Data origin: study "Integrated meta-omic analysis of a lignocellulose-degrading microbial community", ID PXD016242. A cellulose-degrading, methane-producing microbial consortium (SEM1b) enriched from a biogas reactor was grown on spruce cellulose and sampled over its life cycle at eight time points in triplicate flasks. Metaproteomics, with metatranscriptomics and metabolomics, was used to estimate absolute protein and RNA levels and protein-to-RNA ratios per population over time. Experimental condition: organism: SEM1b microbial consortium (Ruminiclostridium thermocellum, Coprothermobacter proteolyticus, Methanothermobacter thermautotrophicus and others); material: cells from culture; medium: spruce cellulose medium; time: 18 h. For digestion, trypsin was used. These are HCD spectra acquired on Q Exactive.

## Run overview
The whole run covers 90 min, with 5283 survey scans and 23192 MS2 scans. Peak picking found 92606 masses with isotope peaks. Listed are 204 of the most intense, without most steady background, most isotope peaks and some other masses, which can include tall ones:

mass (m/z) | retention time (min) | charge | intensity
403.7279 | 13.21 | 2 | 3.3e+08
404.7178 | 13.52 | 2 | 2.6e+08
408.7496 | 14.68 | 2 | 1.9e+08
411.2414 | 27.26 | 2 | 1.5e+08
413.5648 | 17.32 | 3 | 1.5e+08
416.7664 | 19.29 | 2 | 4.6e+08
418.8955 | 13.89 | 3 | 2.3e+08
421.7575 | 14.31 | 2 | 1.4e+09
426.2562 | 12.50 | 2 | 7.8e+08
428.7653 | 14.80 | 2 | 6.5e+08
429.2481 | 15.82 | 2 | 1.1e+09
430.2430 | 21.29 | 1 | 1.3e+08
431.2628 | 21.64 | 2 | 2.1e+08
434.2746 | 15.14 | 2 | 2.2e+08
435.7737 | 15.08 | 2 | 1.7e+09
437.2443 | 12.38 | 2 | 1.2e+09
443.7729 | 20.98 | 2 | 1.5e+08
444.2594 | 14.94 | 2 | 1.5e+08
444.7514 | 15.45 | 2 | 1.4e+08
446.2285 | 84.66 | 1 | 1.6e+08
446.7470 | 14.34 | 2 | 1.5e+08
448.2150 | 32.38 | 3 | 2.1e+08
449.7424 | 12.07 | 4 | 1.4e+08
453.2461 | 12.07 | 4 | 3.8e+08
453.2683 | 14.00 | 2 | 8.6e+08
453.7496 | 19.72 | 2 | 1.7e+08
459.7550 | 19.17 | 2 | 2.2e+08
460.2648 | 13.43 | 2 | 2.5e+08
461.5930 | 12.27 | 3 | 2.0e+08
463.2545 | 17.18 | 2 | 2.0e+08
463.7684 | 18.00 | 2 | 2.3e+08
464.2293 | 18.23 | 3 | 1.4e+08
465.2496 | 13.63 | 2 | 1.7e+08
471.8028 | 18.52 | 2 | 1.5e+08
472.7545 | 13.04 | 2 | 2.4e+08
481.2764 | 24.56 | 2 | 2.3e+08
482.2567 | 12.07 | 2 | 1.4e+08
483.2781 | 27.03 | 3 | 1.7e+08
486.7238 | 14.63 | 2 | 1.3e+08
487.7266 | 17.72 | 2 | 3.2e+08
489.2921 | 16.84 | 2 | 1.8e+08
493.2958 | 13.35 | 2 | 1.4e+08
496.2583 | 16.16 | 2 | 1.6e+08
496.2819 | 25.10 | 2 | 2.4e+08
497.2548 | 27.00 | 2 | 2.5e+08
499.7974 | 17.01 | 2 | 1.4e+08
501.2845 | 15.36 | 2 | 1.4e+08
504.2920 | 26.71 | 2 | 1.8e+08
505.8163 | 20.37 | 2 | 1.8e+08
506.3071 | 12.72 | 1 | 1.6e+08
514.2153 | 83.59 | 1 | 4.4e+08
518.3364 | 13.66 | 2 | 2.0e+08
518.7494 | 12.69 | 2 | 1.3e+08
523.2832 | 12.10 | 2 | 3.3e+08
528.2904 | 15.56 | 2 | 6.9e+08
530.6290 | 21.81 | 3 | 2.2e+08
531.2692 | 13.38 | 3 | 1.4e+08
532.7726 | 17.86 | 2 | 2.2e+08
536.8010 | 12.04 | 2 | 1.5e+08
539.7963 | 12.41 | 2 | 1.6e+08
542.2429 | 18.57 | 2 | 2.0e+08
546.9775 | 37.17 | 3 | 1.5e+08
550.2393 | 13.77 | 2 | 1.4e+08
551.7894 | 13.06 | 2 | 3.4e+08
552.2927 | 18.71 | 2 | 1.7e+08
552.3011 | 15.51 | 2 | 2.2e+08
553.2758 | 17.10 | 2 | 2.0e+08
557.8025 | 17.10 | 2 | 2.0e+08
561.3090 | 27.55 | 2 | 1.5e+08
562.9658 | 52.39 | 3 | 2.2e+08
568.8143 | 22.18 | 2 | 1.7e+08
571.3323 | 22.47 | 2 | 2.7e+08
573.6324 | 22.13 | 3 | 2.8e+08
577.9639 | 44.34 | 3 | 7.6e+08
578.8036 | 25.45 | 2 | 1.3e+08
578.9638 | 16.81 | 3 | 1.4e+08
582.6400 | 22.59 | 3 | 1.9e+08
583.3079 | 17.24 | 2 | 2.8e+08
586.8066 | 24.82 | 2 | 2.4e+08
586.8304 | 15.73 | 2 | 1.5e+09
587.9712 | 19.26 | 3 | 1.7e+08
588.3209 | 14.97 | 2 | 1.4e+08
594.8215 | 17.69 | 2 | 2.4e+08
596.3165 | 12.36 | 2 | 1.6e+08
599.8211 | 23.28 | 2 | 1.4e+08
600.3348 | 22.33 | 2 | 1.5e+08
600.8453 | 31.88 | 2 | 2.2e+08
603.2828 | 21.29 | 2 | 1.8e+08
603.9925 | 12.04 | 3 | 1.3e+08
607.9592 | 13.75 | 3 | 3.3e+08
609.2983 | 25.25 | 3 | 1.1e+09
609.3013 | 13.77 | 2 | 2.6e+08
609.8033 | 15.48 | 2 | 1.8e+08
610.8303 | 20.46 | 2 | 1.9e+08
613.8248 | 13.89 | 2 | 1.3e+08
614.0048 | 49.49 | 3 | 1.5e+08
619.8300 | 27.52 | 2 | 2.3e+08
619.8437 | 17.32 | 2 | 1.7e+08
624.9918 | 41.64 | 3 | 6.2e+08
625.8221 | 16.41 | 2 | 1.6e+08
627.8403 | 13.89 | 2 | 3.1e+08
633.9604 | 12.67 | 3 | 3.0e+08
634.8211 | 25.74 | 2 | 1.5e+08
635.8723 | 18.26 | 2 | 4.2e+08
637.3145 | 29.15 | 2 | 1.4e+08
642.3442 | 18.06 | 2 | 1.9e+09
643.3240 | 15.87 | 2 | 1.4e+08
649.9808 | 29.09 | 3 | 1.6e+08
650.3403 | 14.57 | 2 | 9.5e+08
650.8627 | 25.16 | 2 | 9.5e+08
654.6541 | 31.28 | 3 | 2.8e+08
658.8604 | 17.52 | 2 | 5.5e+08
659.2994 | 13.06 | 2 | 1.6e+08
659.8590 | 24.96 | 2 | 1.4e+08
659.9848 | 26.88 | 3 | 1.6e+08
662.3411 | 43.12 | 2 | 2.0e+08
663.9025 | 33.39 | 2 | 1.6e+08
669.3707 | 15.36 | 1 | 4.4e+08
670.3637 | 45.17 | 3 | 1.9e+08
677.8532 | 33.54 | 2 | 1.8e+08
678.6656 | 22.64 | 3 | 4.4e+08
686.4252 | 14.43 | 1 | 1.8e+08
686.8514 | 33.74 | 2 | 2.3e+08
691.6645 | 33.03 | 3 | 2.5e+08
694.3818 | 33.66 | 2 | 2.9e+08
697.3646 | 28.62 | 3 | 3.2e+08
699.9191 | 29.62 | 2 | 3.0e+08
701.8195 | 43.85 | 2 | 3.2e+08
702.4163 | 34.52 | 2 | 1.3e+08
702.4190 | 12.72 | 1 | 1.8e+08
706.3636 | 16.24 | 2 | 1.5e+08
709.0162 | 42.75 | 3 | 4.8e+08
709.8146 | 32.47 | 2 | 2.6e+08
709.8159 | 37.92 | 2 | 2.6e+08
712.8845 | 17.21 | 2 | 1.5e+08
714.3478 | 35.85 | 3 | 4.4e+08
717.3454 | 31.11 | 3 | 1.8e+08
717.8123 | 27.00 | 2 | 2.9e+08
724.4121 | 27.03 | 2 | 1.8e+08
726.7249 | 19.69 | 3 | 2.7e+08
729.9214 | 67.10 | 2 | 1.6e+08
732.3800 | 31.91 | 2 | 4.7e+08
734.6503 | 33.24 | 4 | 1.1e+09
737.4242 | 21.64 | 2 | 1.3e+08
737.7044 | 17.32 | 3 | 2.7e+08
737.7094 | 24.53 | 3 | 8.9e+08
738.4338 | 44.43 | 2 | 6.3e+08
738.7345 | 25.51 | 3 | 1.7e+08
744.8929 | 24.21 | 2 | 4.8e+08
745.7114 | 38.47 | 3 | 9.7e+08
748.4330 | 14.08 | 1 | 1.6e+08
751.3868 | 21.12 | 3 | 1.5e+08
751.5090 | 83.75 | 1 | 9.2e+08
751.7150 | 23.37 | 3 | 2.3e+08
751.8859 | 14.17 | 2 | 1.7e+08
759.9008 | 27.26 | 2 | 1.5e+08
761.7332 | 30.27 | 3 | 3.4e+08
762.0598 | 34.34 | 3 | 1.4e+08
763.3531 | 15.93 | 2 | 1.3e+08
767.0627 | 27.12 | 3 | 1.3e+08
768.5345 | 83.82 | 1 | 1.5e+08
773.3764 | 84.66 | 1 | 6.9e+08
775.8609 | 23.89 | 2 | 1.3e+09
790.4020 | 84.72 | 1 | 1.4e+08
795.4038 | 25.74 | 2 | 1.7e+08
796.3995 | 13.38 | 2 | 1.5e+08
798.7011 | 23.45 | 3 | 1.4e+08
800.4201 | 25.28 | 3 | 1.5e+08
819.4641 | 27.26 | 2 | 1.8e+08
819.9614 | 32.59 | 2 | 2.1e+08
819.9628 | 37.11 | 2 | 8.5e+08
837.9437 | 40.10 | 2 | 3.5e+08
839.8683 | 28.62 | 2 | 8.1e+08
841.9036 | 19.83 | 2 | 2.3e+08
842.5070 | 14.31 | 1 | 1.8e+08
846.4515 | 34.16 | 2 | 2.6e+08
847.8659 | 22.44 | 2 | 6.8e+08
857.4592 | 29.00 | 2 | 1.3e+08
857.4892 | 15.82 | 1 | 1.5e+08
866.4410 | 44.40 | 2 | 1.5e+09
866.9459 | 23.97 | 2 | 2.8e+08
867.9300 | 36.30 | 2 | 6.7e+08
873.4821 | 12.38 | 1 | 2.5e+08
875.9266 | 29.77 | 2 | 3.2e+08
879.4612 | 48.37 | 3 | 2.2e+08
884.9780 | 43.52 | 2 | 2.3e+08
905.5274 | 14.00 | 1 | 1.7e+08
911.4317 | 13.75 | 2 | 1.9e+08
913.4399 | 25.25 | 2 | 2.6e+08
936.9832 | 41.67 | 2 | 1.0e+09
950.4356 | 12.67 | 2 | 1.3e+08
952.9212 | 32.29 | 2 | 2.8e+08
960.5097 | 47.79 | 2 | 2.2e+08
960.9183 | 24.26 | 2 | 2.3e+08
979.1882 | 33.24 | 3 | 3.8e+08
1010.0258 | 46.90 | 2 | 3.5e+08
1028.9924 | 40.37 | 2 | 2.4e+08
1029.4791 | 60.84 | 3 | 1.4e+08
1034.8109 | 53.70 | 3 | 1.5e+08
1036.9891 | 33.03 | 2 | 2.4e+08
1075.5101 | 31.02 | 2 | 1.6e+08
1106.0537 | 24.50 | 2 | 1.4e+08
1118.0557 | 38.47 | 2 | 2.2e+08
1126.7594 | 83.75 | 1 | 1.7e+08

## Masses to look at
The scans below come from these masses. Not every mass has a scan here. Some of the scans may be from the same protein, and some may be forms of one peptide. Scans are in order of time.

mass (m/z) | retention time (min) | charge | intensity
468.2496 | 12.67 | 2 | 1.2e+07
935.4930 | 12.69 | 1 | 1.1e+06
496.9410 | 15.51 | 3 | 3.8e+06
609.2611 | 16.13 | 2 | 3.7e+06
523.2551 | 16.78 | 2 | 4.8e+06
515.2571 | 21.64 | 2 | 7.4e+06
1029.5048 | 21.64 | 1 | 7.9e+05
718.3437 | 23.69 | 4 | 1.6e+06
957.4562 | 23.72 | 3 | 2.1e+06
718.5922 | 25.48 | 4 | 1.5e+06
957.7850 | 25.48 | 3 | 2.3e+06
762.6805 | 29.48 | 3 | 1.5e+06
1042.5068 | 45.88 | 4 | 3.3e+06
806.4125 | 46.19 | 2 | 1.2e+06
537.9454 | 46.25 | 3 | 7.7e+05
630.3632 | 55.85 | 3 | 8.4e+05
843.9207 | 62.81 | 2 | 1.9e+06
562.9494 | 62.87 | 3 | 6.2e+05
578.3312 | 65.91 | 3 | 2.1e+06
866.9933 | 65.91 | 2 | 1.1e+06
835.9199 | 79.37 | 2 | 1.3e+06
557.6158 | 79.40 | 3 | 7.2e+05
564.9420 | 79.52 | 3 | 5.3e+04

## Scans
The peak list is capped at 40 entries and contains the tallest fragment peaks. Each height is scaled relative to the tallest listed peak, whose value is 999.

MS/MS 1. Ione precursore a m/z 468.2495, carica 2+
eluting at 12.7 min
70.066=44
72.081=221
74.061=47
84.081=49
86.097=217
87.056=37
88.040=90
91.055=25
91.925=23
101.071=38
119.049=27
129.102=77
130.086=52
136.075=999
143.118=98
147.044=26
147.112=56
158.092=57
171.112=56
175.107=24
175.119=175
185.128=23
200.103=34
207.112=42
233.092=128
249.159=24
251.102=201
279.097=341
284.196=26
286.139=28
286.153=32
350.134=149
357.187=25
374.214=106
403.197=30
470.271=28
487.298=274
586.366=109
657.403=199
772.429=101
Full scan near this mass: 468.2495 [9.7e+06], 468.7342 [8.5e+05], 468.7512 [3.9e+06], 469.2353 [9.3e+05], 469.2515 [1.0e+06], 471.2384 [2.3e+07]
Fragment assignments: 175.12 is y(1), 374.21 is y(3), 487.30 is y(4), 586.37 is y(5), 657.40 is y(6), 772.43 is y(7), 279.10 is b(2), 350.13 is b(3), 158.09 is y(1)-17, 286.15 is y(2)-17, 357.19 is y(3)-17, 470.27 is y(4)-17, 251.10 is a(2), 143.12 is internal-AV-28, 171.11 is internal-AV, 185.13 is internal-LA, 200.10 is internal-AQ, 284.20 is internal-AVL, 286.14 is internal-DAV, 72.08 is imm(V), 86.10 is imm(L/I), 88.04 is imm(D), 101.07 is imm(Q), 136.08 is imm(Y)
Possible identities: {"YDAVLAQR": 0.99}

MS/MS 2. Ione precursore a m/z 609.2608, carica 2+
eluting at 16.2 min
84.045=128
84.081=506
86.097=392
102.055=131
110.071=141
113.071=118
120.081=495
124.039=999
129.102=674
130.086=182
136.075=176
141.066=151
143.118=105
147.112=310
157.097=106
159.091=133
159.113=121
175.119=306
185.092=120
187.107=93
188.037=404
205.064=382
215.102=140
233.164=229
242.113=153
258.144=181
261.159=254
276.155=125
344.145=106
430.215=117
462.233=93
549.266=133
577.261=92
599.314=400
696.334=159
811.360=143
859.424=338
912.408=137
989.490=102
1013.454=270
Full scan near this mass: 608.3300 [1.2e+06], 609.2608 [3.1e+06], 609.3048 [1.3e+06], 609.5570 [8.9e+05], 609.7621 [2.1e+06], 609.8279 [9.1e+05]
Fragment assignments: 147.11 is y(1), 276.16 is y(2), 462.23 is y(3), 549.27 is y(4), 696.33 is y(5), 811.36 is y(6), 912.41 is y(7), 1013.45 is y(8), 205.06 is b(2), 129.10 is y(1)-18, 130.09 is y(1)-17, 258.14 is y(2)-18, 141.07 is b(2)-64, 242.11 is b(3)-64, 577.26 is parent-64^2, 84.05 is imm(E-18), 84.08 is imm(K-17), 102.06 is imm(E), 120.08 is imm(F), 159.09 is imm(W)
Possible identities: {"GM[Oxidation]TTDFSWEK": 0.99}

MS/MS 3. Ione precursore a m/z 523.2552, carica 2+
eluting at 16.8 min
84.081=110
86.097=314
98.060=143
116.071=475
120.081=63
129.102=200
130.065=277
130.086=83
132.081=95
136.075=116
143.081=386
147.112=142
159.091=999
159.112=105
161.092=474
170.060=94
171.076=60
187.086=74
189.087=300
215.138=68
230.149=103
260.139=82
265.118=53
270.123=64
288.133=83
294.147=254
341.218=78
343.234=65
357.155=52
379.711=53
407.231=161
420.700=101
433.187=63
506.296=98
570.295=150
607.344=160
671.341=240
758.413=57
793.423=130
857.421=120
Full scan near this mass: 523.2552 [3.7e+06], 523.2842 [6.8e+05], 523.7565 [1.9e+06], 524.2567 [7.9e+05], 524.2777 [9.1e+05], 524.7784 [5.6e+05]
Fragment assignments: 147.11 is y(1), 294.15 is y(2), 407.23 is y(3), 570.30 is y(4), 671.34 is y(5), 857.42 is y(6), 189.09 is b(2), 129.10 is y(1)-18, 130.09 is y(1)-17, 230.15 is y(2)-64, 343.23 is y(3)-64, 506.30 is y(4)-64, 607.34 is y(5)-64, 793.42 is y(6)-64, 420.70 is y(6)-17^2, 171.08 is b(2)-18, 357.16 is b(3)-18, 161.09 is a(2), 260.14 is internal-TW-28, 265.12 is internal-TY, 270.12 is internal-TW-18, 288.13 is internal-TW, 84.08 is imm(K-17), 86.10 is imm(L/I), 136.08 is imm(Y), 159.09 is imm(W)
Possible identities: {"STWTYLM[Oxidation]K": 0.99}

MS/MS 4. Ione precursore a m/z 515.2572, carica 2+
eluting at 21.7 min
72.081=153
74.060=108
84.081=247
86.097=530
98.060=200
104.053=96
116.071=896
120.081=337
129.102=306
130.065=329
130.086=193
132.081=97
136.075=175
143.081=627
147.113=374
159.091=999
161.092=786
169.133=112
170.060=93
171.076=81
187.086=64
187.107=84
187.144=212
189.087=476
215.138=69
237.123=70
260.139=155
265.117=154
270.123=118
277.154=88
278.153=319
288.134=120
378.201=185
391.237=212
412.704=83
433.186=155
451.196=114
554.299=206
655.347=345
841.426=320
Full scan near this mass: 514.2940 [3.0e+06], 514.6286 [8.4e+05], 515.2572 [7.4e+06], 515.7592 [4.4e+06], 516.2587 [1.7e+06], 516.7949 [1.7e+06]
Relative to scan 3, this peptide measures about 16.00 Da lighter. Shared peaks include scan 3's b(2) and y(1). Shifted by that mass: that scan's y(2) to 278.15, y(3) to 391.24, y(4) to 554.30, y(5) to 655.35, y(6) to 841.43.
Fragment assignments: 147.11 is y(1), 278.15 is y(2), 391.24 is y(3), 554.30 is y(4), 655.35 is y(5), 841.43 is y(6), 189.09 is b(2), 129.10 is y(1)-18, 130.09 is y(1)-17, 412.70 is y(6)-17^2, 171.08 is b(2)-18, 161.09 is a(2), 237.12 is internal-TY-28, 260.14 is internal-TW-28, 265.12 is internal-TY, 270.12 is internal-TW-18, 277.15 is internal-YL, 288.13 is internal-TW, 378.20 is internal-TYL, 433.19 is internal-WTY-18, 451.20 is internal-WTY, 74.06 is imm(T), 84.08 is imm(K-17), 86.10 is imm(L/I), 104.05 is imm(M), 136.08 is imm(Y), 159.09 is imm(W)
Possible identities: {"STWTYLMK": 0.99}

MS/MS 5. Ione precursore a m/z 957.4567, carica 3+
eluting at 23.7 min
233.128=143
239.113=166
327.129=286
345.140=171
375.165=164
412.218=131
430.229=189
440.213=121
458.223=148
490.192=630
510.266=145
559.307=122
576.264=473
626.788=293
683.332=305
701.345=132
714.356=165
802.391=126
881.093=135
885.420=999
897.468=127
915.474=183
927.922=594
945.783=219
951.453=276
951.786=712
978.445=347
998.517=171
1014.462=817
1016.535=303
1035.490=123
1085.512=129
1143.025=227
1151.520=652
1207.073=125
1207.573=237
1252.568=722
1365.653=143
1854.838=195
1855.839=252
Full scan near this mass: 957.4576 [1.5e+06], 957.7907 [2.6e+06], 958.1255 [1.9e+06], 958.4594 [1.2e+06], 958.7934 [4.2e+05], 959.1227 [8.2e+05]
Fragment assignments: 510.27 is y(4), 714.36 is y(6), 885.42 is y(8), 1014.46 is y(9), 1151.52 is y(10), 576.26 is y(10)^2, 1252.57 is y(11), 626.79 is y(11)^2, 1365.65 is y(12), 683.33 is y(12)^2, 1854.84 is y(16), 927.92 is y(16)^2, 978.45 is y(17)^2, 1085.51 is y(19)^2, 1143.03 is y(20)^2, 1207.07 is y(21)^2, 345.14 is b(4), 458.22 is b(5), 701.35 is b(7), 802.39 is b(8), 915.47 is b(9), 327.13 is b(4)-18, 440.21 is b(5)-18, 897.47 is b(9)-18, 998.52 is b(10)-18, 430.23 is a(5), 951.45 is parent-18^3, 951.79 is parent-17^3, 239.11 is internal-TH, 375.17 is internal-PYN, 490.19 is internal-PYND, 1207.57 is y(21)^2 iso1, 1855.84 is y(16) iso1
Possible identities: {"ETGGLKDTITPYNDITHEGNGFTFSR": 0.99}

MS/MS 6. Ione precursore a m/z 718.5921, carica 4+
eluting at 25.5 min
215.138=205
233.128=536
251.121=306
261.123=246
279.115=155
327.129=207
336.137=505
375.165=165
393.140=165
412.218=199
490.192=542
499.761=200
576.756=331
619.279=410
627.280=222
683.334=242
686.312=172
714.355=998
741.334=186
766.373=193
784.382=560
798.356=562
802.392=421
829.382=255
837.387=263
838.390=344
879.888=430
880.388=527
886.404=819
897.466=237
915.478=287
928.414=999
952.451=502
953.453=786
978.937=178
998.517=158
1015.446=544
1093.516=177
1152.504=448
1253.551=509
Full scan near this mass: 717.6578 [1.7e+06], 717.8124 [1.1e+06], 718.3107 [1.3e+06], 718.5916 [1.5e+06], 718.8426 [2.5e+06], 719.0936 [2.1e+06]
Compared with scan 5, this peptide measures about 0.99 Da heavier. The peaks in common include scan 5's b(8), b(9) and y(6). Moved by the same mass, divided by the ion's charge: that scan's y(8) to 886.40, y(9) to 1015.45, y(10) to 1152.50, y(10)^2 to 576.76, y(11) to 1253.55.
Fragment assignments: 714.36 is y(6), 829.38 is y(7), 886.40 is y(8), 1015.45 is y(9), 1152.50 is y(10), 576.76 is y(10)^2, 1253.55 is y(11), 627.28 is y(11)^2, 741.33 is y(13)^2, 798.36 is y(14)^2, 879.89 is y(15)^2, 928.41 is y(16)^2, 619.28 is y(16)^3, 978.94 is y(17)^2, 802.39 is b(8), 915.48 is b(9), 327.13 is b(4)-18, 683.33 is b(7)-18, 784.38 is b(8)-18, 897.47 is b(9)-18, 998.52 is b(10)-18, 499.76 is b(10)-18^2, 215.14 is internal-TI, 233.13 is internal-PY-28, 261.12 is internal-PY, 375.17 is internal-PYN, 393.14 is internal-YND, 490.19 is internal-PYND, 880.39 is y(15)^2 iso1
Possible identities: {"ETGGLKDTITPYNDITHEGN[Deamidated]GFTFSR": 0.90}

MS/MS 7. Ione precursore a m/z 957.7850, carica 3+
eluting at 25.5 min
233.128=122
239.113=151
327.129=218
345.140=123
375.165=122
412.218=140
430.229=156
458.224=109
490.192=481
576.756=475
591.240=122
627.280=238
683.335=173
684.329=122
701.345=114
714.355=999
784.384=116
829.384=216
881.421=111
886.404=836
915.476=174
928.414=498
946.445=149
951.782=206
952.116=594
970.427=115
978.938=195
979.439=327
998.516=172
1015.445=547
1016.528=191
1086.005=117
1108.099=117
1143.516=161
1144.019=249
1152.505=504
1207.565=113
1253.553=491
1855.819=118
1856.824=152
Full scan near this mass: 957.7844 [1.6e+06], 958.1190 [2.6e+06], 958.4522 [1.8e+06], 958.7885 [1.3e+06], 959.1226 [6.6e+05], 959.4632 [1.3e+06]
Same neutral mass as scan 6, in a different charge state and at about the same time. Recurring here: that scan's y(8), y(9), y(10), y(10)^2, y(11), y(11)^2, y(16)^2 and y(17)^2.
Fragment assignments: 714.36 is y(6), 829.38 is y(7), 886.40 is y(8), 1015.45 is y(9), 1152.51 is y(10), 576.76 is y(10)^2, 1253.55 is y(11), 627.28 is y(11)^2, 1855.82 is y(16), 928.41 is y(16)^2, 978.94 is y(17)^2, 1086.01 is y(19)^2, 1143.52 is y(20)^2, 1207.57 is y(21)^2, 345.14 is b(4), 458.22 is b(5), 701.35 is b(7), 915.48 is b(9), 1016.53 is b(10), 970.43 is y(17)-17^2, 327.13 is b(4)-18, 683.34 is b(7)-18, 784.38 is b(8)-18, 998.52 is b(10)-18, 430.23 is a(5), 951.78 is parent-18^3, 952.12 is parent-17^3, 239.11 is internal-TH, 375.17 is internal-PYN, 490.19 is internal-PYND, 979.44 is y(17)^2 iso1, 1144.02 is y(20)^2 iso1, 1856.82 is y(16) iso1
Possible identities: {"ETGGLKDTITPYNDITHEGN[Deamidated]GFTFSR": 0.90}

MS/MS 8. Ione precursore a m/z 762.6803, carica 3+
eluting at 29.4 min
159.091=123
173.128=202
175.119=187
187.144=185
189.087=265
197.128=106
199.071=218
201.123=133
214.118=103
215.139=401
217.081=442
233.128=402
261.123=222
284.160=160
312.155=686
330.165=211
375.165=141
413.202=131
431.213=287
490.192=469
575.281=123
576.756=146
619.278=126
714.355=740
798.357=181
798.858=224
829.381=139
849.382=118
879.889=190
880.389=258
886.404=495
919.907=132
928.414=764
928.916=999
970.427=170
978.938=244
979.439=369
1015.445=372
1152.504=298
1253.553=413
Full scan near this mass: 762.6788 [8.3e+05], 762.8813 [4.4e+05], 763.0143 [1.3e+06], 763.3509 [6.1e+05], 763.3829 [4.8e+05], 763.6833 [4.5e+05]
Compared with scan 7, the neutral mass is about 585.31 Da lighter. Recurring here: that scan's y(7), y(8), y(9), y(10), y(10)^2, y(11), y(16)^2 and y(17)^2. Moved by the same mass: scan 7's b(9) to 330.17 (b(3) here), b(10) to 431.21 (b(4) here).
Fragment assignments: 175.12 is y(1), 714.36 is y(6), 829.38 is y(7), 886.40 is y(8), 1015.45 is y(9), 1152.50 is y(10), 576.76 is y(10)^2, 1253.55 is y(11), 798.36 is y(14)^2, 879.89 is y(15)^2, 928.41 is y(16)^2, 978.94 is y(17)^2, 217.08 is b(2), 330.17 is b(3), 431.21 is b(4), 919.91 is y(16)-17^2, 970.43 is y(17)-17^2, 199.07 is b(2)-18, 312.16 is b(3)-18, 413.20 is b(4)-18, 189.09 is a(2), 187.14 is internal-TI-28, 197.13 is internal-TI-18, 215.14 is internal-TI, 233.13 is internal-PY-28, 261.12 is internal-PY, 375.17 is internal-PYN, 490.19 is internal-PYND, 798.86 is y(14)^2 iso1, 880.39 is y(15)^2 iso1, 928.92 is y(16)^2 iso1, 979.44 is y(17)^2 iso1
Possible identities: {"DTITPYNDITHEGN[Deamidated]GFTFSR": 0.99}

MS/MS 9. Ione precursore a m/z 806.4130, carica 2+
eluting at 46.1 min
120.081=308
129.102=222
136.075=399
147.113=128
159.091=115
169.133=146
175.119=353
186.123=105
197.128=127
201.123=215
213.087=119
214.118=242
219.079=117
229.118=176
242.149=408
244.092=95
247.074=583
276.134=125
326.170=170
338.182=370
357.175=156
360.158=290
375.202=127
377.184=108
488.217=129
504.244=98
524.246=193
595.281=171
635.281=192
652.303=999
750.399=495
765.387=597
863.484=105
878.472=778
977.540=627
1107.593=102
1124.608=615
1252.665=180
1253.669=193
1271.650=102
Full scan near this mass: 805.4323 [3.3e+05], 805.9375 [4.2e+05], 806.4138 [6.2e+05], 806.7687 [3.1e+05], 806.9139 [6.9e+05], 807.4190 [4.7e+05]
Fragment assignments: 175.12 is y(1), 338.18 is y(2), 524.25 is y(4), 595.28 is y(5), 652.30 is y(6), 765.39 is y(7), 878.47 is y(8), 977.54 is y(9), 1124.61 is y(10), 1252.67 is y(11), 247.07 is b(2), 360.16 is b(3), 488.22 is b(4), 635.28 is b(5), 219.08 is a(2), 201.12 is internal-DI-28, 229.12 is internal-DI, 242.15 is internal-IQ, 276.13 is internal-QF, 357.18 is internal-DIQ, 375.20 is internal-QFV, 504.24 is internal-DIQF, 120.08 is imm(F), 136.08 is imm(Y), 1253.67 is y(11) iso1
Possible identities: {"MDIQFVLLGAGEYR": 0.99}

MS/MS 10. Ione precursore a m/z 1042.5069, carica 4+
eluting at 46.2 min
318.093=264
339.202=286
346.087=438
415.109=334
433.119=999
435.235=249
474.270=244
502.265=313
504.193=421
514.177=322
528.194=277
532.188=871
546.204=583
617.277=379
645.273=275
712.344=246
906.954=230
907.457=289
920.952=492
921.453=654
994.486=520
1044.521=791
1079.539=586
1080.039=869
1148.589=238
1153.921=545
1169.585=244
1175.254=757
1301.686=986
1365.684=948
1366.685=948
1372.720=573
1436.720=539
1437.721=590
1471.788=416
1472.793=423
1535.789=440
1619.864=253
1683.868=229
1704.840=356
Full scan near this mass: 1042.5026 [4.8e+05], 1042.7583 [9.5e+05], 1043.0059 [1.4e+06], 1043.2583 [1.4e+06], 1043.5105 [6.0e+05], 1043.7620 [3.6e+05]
Fragment assignments: no ion series assigned
Possible identities: no peptide assigned

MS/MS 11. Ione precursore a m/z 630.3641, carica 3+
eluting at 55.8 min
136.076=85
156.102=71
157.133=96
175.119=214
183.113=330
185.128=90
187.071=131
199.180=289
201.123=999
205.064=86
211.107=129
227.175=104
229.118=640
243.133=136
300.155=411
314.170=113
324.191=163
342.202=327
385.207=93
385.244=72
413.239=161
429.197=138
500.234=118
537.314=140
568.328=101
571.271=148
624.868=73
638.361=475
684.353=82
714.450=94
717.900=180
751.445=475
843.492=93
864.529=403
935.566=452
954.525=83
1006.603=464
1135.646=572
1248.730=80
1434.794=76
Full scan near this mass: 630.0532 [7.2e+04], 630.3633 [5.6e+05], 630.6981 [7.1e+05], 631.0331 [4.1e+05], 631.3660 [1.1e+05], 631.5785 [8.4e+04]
Fragment assignments: 175.12 is y(1), 537.31 is y(4), 638.36 is y(5), 751.45 is y(6), 864.53 is y(7), 935.57 is y(8), 1006.60 is y(9), 1135.65 is y(10), 568.33 is y(10)^2, 1248.73 is y(11), 624.87 is y(11)^2, 1434.79 is y(13), 717.90 is y(13)^2, 229.12 is b(2), 342.20 is b(3), 211.11 is b(2)-18, 324.19 is b(3)-18, 201.12 is a(2), 157.13 is internal-AI-28, 185.13 is internal-AI, 187.07 is internal-DA, 199.18 is internal-LI-28, 227.18 is internal-LI, 243.13 is internal-IE, 300.16 is internal-IDA, 314.17 is internal-AIE, 385.21 is internal-AIEA, 413.24 is internal-LIDA, 429.20 is internal-DAIE, 136.08 is imm(Y)
Possible identities: {"EVLIDAIEAALITAYKR": 0.99}

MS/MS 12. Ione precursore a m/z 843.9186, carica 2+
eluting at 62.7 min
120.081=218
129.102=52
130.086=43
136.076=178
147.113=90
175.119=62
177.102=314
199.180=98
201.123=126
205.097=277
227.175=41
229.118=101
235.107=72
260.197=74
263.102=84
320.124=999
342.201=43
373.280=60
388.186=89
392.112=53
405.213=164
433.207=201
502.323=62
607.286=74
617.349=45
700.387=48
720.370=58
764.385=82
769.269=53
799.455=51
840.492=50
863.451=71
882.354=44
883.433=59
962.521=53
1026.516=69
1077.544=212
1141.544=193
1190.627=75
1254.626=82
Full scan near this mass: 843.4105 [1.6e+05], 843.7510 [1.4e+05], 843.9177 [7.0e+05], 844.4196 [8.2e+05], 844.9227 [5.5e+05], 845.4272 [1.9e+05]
Fragment assignments: 147.11 is y(1), 260.20 is y(2), 373.28 is y(3), 502.32 is y(4), 617.35 is y(5), 764.39 is y(6), 863.45 is y(7), 1026.52 is y(8), 1141.54 is y(9), 1254.63 is y(10), 205.10 is b(2), 320.12 is b(3), 433.21 is b(4), 129.10 is y(1)-18, 130.09 is y(1)-17, 700.39 is y(6)-64, 799.46 is y(7)-64, 962.52 is y(8)-64, 1077.54 is y(9)-64, 1190.63 is y(10)-64, 177.10 is a(2), 405.21 is a(4), 199.18 is internal-LI-28, 201.12 is internal-DL-28, 227.18 is internal-LI, 229.12 is internal-DL, 235.11 is internal-FD-28, 263.10 is internal-FD, 342.20 is internal-DLI, 392.11 is internal-M[Oxidation]DE, 120.08 is imm(F), 136.08 is imm(Y)
Possible identities: {"GFDLIDYVM[Oxidation]DEILK": 0.99}

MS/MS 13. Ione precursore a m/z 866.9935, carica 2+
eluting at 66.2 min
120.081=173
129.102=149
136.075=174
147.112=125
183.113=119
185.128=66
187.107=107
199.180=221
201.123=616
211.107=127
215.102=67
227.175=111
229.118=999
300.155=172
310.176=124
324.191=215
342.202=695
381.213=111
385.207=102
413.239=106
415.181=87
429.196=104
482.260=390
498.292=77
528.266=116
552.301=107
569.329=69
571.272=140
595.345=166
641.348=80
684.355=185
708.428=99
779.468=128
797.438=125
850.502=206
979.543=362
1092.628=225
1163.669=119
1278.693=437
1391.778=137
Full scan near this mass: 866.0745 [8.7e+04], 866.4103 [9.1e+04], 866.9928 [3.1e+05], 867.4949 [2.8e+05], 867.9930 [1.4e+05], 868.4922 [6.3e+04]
Relative to scan 11, this peptide measures about 156.10 Da lighter. The peaks in common include scan 11's b(2) and b(3). Shifted by that mass: scan 11's y(4) to 381.21 (y(3) here), y(5) to 482.26 (y(4) here), y(6) to 595.35 (y(5) here), y(7) to 708.43 (y(6) here), y(8) to 779.47 (y(7) here).
Fragment assignments: 147.11 is y(1), 310.18 is y(2), 381.21 is y(3), 482.26 is y(4), 595.35 is y(5), 708.43 is y(6), 779.47 is y(7), 850.50 is y(8), 979.54 is y(9), 1092.63 is y(10), 1163.67 is y(11), 1278.69 is y(12), 1391.78 is y(13), 229.12 is b(2), 342.20 is b(3), 641.35 is b(6), 129.10 is y(1)-18, 211.11 is b(2)-18, 324.19 is b(3)-18, 552.30 is b(5)-18, 201.12 is a(2), 185.13 is internal-AI, 199.18 is internal-LI-28, 227.18 is internal-LI, 300.16 is internal-IDA, 385.21 is internal-AIEA, 413.24 is internal-LIDA, 429.20 is internal-DAIE, 136.08 is imm(Y)
Possible identities: {"EVLIDAIEAALITAYK": 0.99}

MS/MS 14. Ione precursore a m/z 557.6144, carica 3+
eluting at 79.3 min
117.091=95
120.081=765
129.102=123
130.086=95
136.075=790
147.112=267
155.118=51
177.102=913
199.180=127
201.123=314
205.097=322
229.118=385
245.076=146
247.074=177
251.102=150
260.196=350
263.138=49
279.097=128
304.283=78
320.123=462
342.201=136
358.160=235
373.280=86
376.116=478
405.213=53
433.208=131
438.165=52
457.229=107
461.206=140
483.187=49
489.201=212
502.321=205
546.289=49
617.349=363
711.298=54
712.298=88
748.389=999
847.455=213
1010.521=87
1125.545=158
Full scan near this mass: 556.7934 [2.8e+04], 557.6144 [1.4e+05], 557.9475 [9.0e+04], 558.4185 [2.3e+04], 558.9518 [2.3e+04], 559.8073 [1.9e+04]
Against scan 12, this peptide measures about 16.00 Da lighter. The peaks in common include scan 12's b(2), b(3), b(4), y(1), y(2), y(3), y(4) and y(5). Shifted by that mass: scan 12's y(6) to 748.39, y(7) to 847.46, y(8) to 1010.52, y(9) to 1125.55.
Fragment assignments: 147.11 is y(1), 260.20 is y(2), 373.28 is y(3), 502.32 is y(4), 617.35 is y(5), 748.39 is y(6), 847.46 is y(7), 1010.52 is y(8), 1125.55 is y(9), 205.10 is b(2), 320.12 is b(3), 433.21 is b(4), 546.29 is b(5), 129.10 is y(1)-18, 130.09 is y(1)-17, 177.10 is a(2), 405.21 is a(4), 201.12 is internal-DL-28, 229.12 is internal-DL, 245.08 is internal-DE, 247.07 is internal-MD, 251.10 is internal-DY-28, 263.14 is internal-YV, 279.10 is internal-DY, 342.20 is internal-DLI, 358.16 is internal-DEI, 376.12 is internal-MDE, 457.23 is internal-DLID, 489.20 is internal-MDEI, 120.08 is imm(F), 136.08 is imm(Y)
Possible identities: {"GFDLIDYVMDEILK": 0.99}

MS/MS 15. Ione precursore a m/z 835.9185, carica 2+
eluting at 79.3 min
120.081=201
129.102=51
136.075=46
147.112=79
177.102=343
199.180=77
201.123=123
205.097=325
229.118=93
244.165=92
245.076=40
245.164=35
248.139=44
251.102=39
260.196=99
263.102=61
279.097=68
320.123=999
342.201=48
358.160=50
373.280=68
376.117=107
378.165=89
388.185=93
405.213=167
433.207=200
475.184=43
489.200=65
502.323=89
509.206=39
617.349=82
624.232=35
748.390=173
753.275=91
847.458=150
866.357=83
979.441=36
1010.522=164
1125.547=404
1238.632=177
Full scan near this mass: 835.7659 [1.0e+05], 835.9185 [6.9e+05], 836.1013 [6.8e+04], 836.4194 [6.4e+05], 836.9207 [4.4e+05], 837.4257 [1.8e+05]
The same neutral mass as scan 14, in a different charge state and at about the same time. Recurring here: scan 14's y(2), y(3), y(4), y(5), y(6), y(7), y(8) and y(9).
Fragment assignments: 147.11 is y(1), 260.20 is y(2), 373.28 is y(3), 502.32 is y(4), 617.35 is y(5), 748.39 is y(6), 847.46 is y(7), 1010.52 is y(8), 1125.55 is y(9), 1238.63 is y(10), 205.10 is b(2), 320.12 is b(3), 433.21 is b(4), 129.10 is y(1)-18, 177.10 is a(2), 405.21 is a(4), 201.12 is internal-DL-28, 229.12 is internal-DL, 245.08 is internal-DE, 251.10 is internal-DY-28, 263.10 is internal-FD, 279.10 is internal-DY, 342.20 is internal-DLI, 358.16 is internal-DEI, 376.12 is internal-MDE, 378.17 is internal-DYV, 475.18 is internal-VMDE, 489.20 is internal-MDEI, 509.21 is internal-DYVM, 120.08 is imm(F), 136.08 is imm(Y)
Possible identities: {"GFDLIDYVMDEILK": 0.99}

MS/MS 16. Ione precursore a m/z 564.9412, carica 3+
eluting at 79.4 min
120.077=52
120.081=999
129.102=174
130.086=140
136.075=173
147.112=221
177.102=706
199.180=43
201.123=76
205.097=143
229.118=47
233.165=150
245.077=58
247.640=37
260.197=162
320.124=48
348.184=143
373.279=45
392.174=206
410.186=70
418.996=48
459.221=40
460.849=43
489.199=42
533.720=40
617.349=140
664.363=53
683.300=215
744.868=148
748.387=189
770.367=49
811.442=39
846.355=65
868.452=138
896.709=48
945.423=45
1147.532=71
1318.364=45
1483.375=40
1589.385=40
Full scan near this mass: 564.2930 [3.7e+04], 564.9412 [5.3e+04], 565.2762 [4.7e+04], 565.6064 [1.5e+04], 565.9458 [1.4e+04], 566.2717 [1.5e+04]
Relative to scan 15, the neutral mass is about 21.98 Da heavier. Shared peaks include scan 15's b(2), b(3), y(1), y(2), y(3), y(5) and y(6). Moved by the same mass: that scan's y(9) to 1147.53.
Fragment assignments: 147.11 is y(1), 260.20 is y(2), 373.28 is y(3), 617.35 is y(5), 748.39 is y(6), 1147.53 is y(9), 744.87 is y(12)^2, 205.10 is b(2), 320.12 is b(3), 683.30 is b(6), 846.36 is b(7), 945.42 is b(8), 129.10 is y(1)-18, 130.09 is y(1)-17, 177.10 is a(2), 201.12 is internal-DL-28, 229.12 is internal-DL, 245.08 is internal-DE, 489.20 is internal-MDEI, 120.08 is imm(F), 136.08 is imm(Y)
Possible identities: {"GFDLIDYVMDEILK plus a sodium ion in place of a proton (+21.982 Da), site not determined": 0.90}

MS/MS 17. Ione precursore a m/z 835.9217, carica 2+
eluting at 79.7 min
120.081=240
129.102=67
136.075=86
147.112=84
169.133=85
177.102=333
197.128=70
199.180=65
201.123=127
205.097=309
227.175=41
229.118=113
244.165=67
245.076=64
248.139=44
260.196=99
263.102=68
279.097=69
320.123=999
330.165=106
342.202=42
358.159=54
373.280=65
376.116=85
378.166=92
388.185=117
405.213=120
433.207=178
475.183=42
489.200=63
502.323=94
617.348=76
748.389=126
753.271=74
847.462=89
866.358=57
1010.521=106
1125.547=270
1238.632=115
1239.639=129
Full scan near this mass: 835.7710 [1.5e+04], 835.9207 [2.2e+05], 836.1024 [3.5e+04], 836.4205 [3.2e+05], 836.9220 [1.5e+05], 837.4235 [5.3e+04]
Same precursor as scan 15 and at about the same time. The peaks in common include scan 15's y(3), y(4), y(5), y(6), y(7), y(8), y(9) and y(10).
Fragment assignments: 147.11 is y(1), 260.20 is y(2), 373.28 is y(3), 502.32 is y(4), 617.35 is y(5), 748.39 is y(6), 847.46 is y(7), 1010.52 is y(8), 1125.55 is y(9), 1238.63 is y(10), 205.10 is b(2), 320.12 is b(3), 433.21 is b(4), 129.10 is y(1)-18, 177.10 is a(2), 405.21 is a(4), 199.18 is internal-LI-28, 201.12 is internal-DL-28, 227.18 is internal-LI, 229.12 is internal-DL, 245.08 is internal-DE, 263.10 is internal-FD, 279.10 is internal-DY, 342.20 is internal-DLI, 358.16 is internal-DEI, 376.12 is internal-MDE, 378.17 is internal-DYV, 475.18 is internal-VMDE, 489.20 is internal-MDEI, 120.08 is imm(F), 136.08 is imm(Y), 1239.64 is y(10) iso1
Possible identities: {"GFDLIDYVMDEILK": 0.99}

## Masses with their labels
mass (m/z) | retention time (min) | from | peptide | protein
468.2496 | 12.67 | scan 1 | YDAVLAQR | glgA
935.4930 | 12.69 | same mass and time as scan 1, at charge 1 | YDAVLAQR | glgA
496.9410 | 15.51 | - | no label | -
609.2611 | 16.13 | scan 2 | GM[Oxidation]TTDFSWEK | glgA
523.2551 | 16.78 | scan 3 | STWTYLM[Oxidation]K | glgA
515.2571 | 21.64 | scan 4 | STWTYLMK | glgA
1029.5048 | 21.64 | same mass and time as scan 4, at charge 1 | STWTYLMK | glgA
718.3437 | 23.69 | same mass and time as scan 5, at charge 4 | ETGGLKDTITPYNDITHEGNGFTFSR | glgA
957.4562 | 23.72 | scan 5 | ETGGLKDTITPYNDITHEGNGFTFSR | glgA
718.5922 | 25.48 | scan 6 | ETGGLKDTITPYNDITHEGN[Deamidated]GFTFSR | glgA
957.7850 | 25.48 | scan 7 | ETGGLKDTITPYNDITHEGN[Deamidated]GFTFSR | glgA
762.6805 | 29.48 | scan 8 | DTITPYNDITHEGN[Deamidated]GFTFSR | glgA
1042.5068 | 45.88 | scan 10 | no label | -
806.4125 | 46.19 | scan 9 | MDIQFVLLGAGEYR | glgA
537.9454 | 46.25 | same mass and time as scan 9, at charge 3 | MDIQFVLLGAGEYR | glgA
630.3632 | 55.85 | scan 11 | EVLIDAIEAALITAYKR | nusA
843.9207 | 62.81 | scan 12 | GFDLIDYVM[Oxidation]DEILK | glgA
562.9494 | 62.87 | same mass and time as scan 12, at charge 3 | GFDLIDYVM[Oxidation]DEILK | glgA
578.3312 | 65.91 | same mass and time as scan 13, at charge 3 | EVLIDAIEAALITAYK | nusA
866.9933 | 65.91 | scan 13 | EVLIDAIEAALITAYK | nusA
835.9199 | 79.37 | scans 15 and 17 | GFDLIDYVMDEILK | glgA
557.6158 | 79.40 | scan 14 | GFDLIDYVMDEILK | glgA
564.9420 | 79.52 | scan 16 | GFDLIDYVMDEILK plus a sodium ion in place of a proton (+21.982 Da), site not determined | glgA

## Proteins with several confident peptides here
- Scans 1, 2, 3, 4, 5, 6, 7, 8, 9, 12, 14, 15, 16 and 17: 7 peptides of Glycogen synthase (glgA, A3DC42, Acetivibrio thermocellus). These scans cover residues 310-337, 359-366, 401-426, 447-454 and 456-465 of its 480 residues.
- Scans 11 and 13: 2 peptides of Transcription termination/antitermination protein NusA (nusA, L7VMW8, Thermoclostridium stercorarium). These scans cover residues 21-37 of its 377 residues.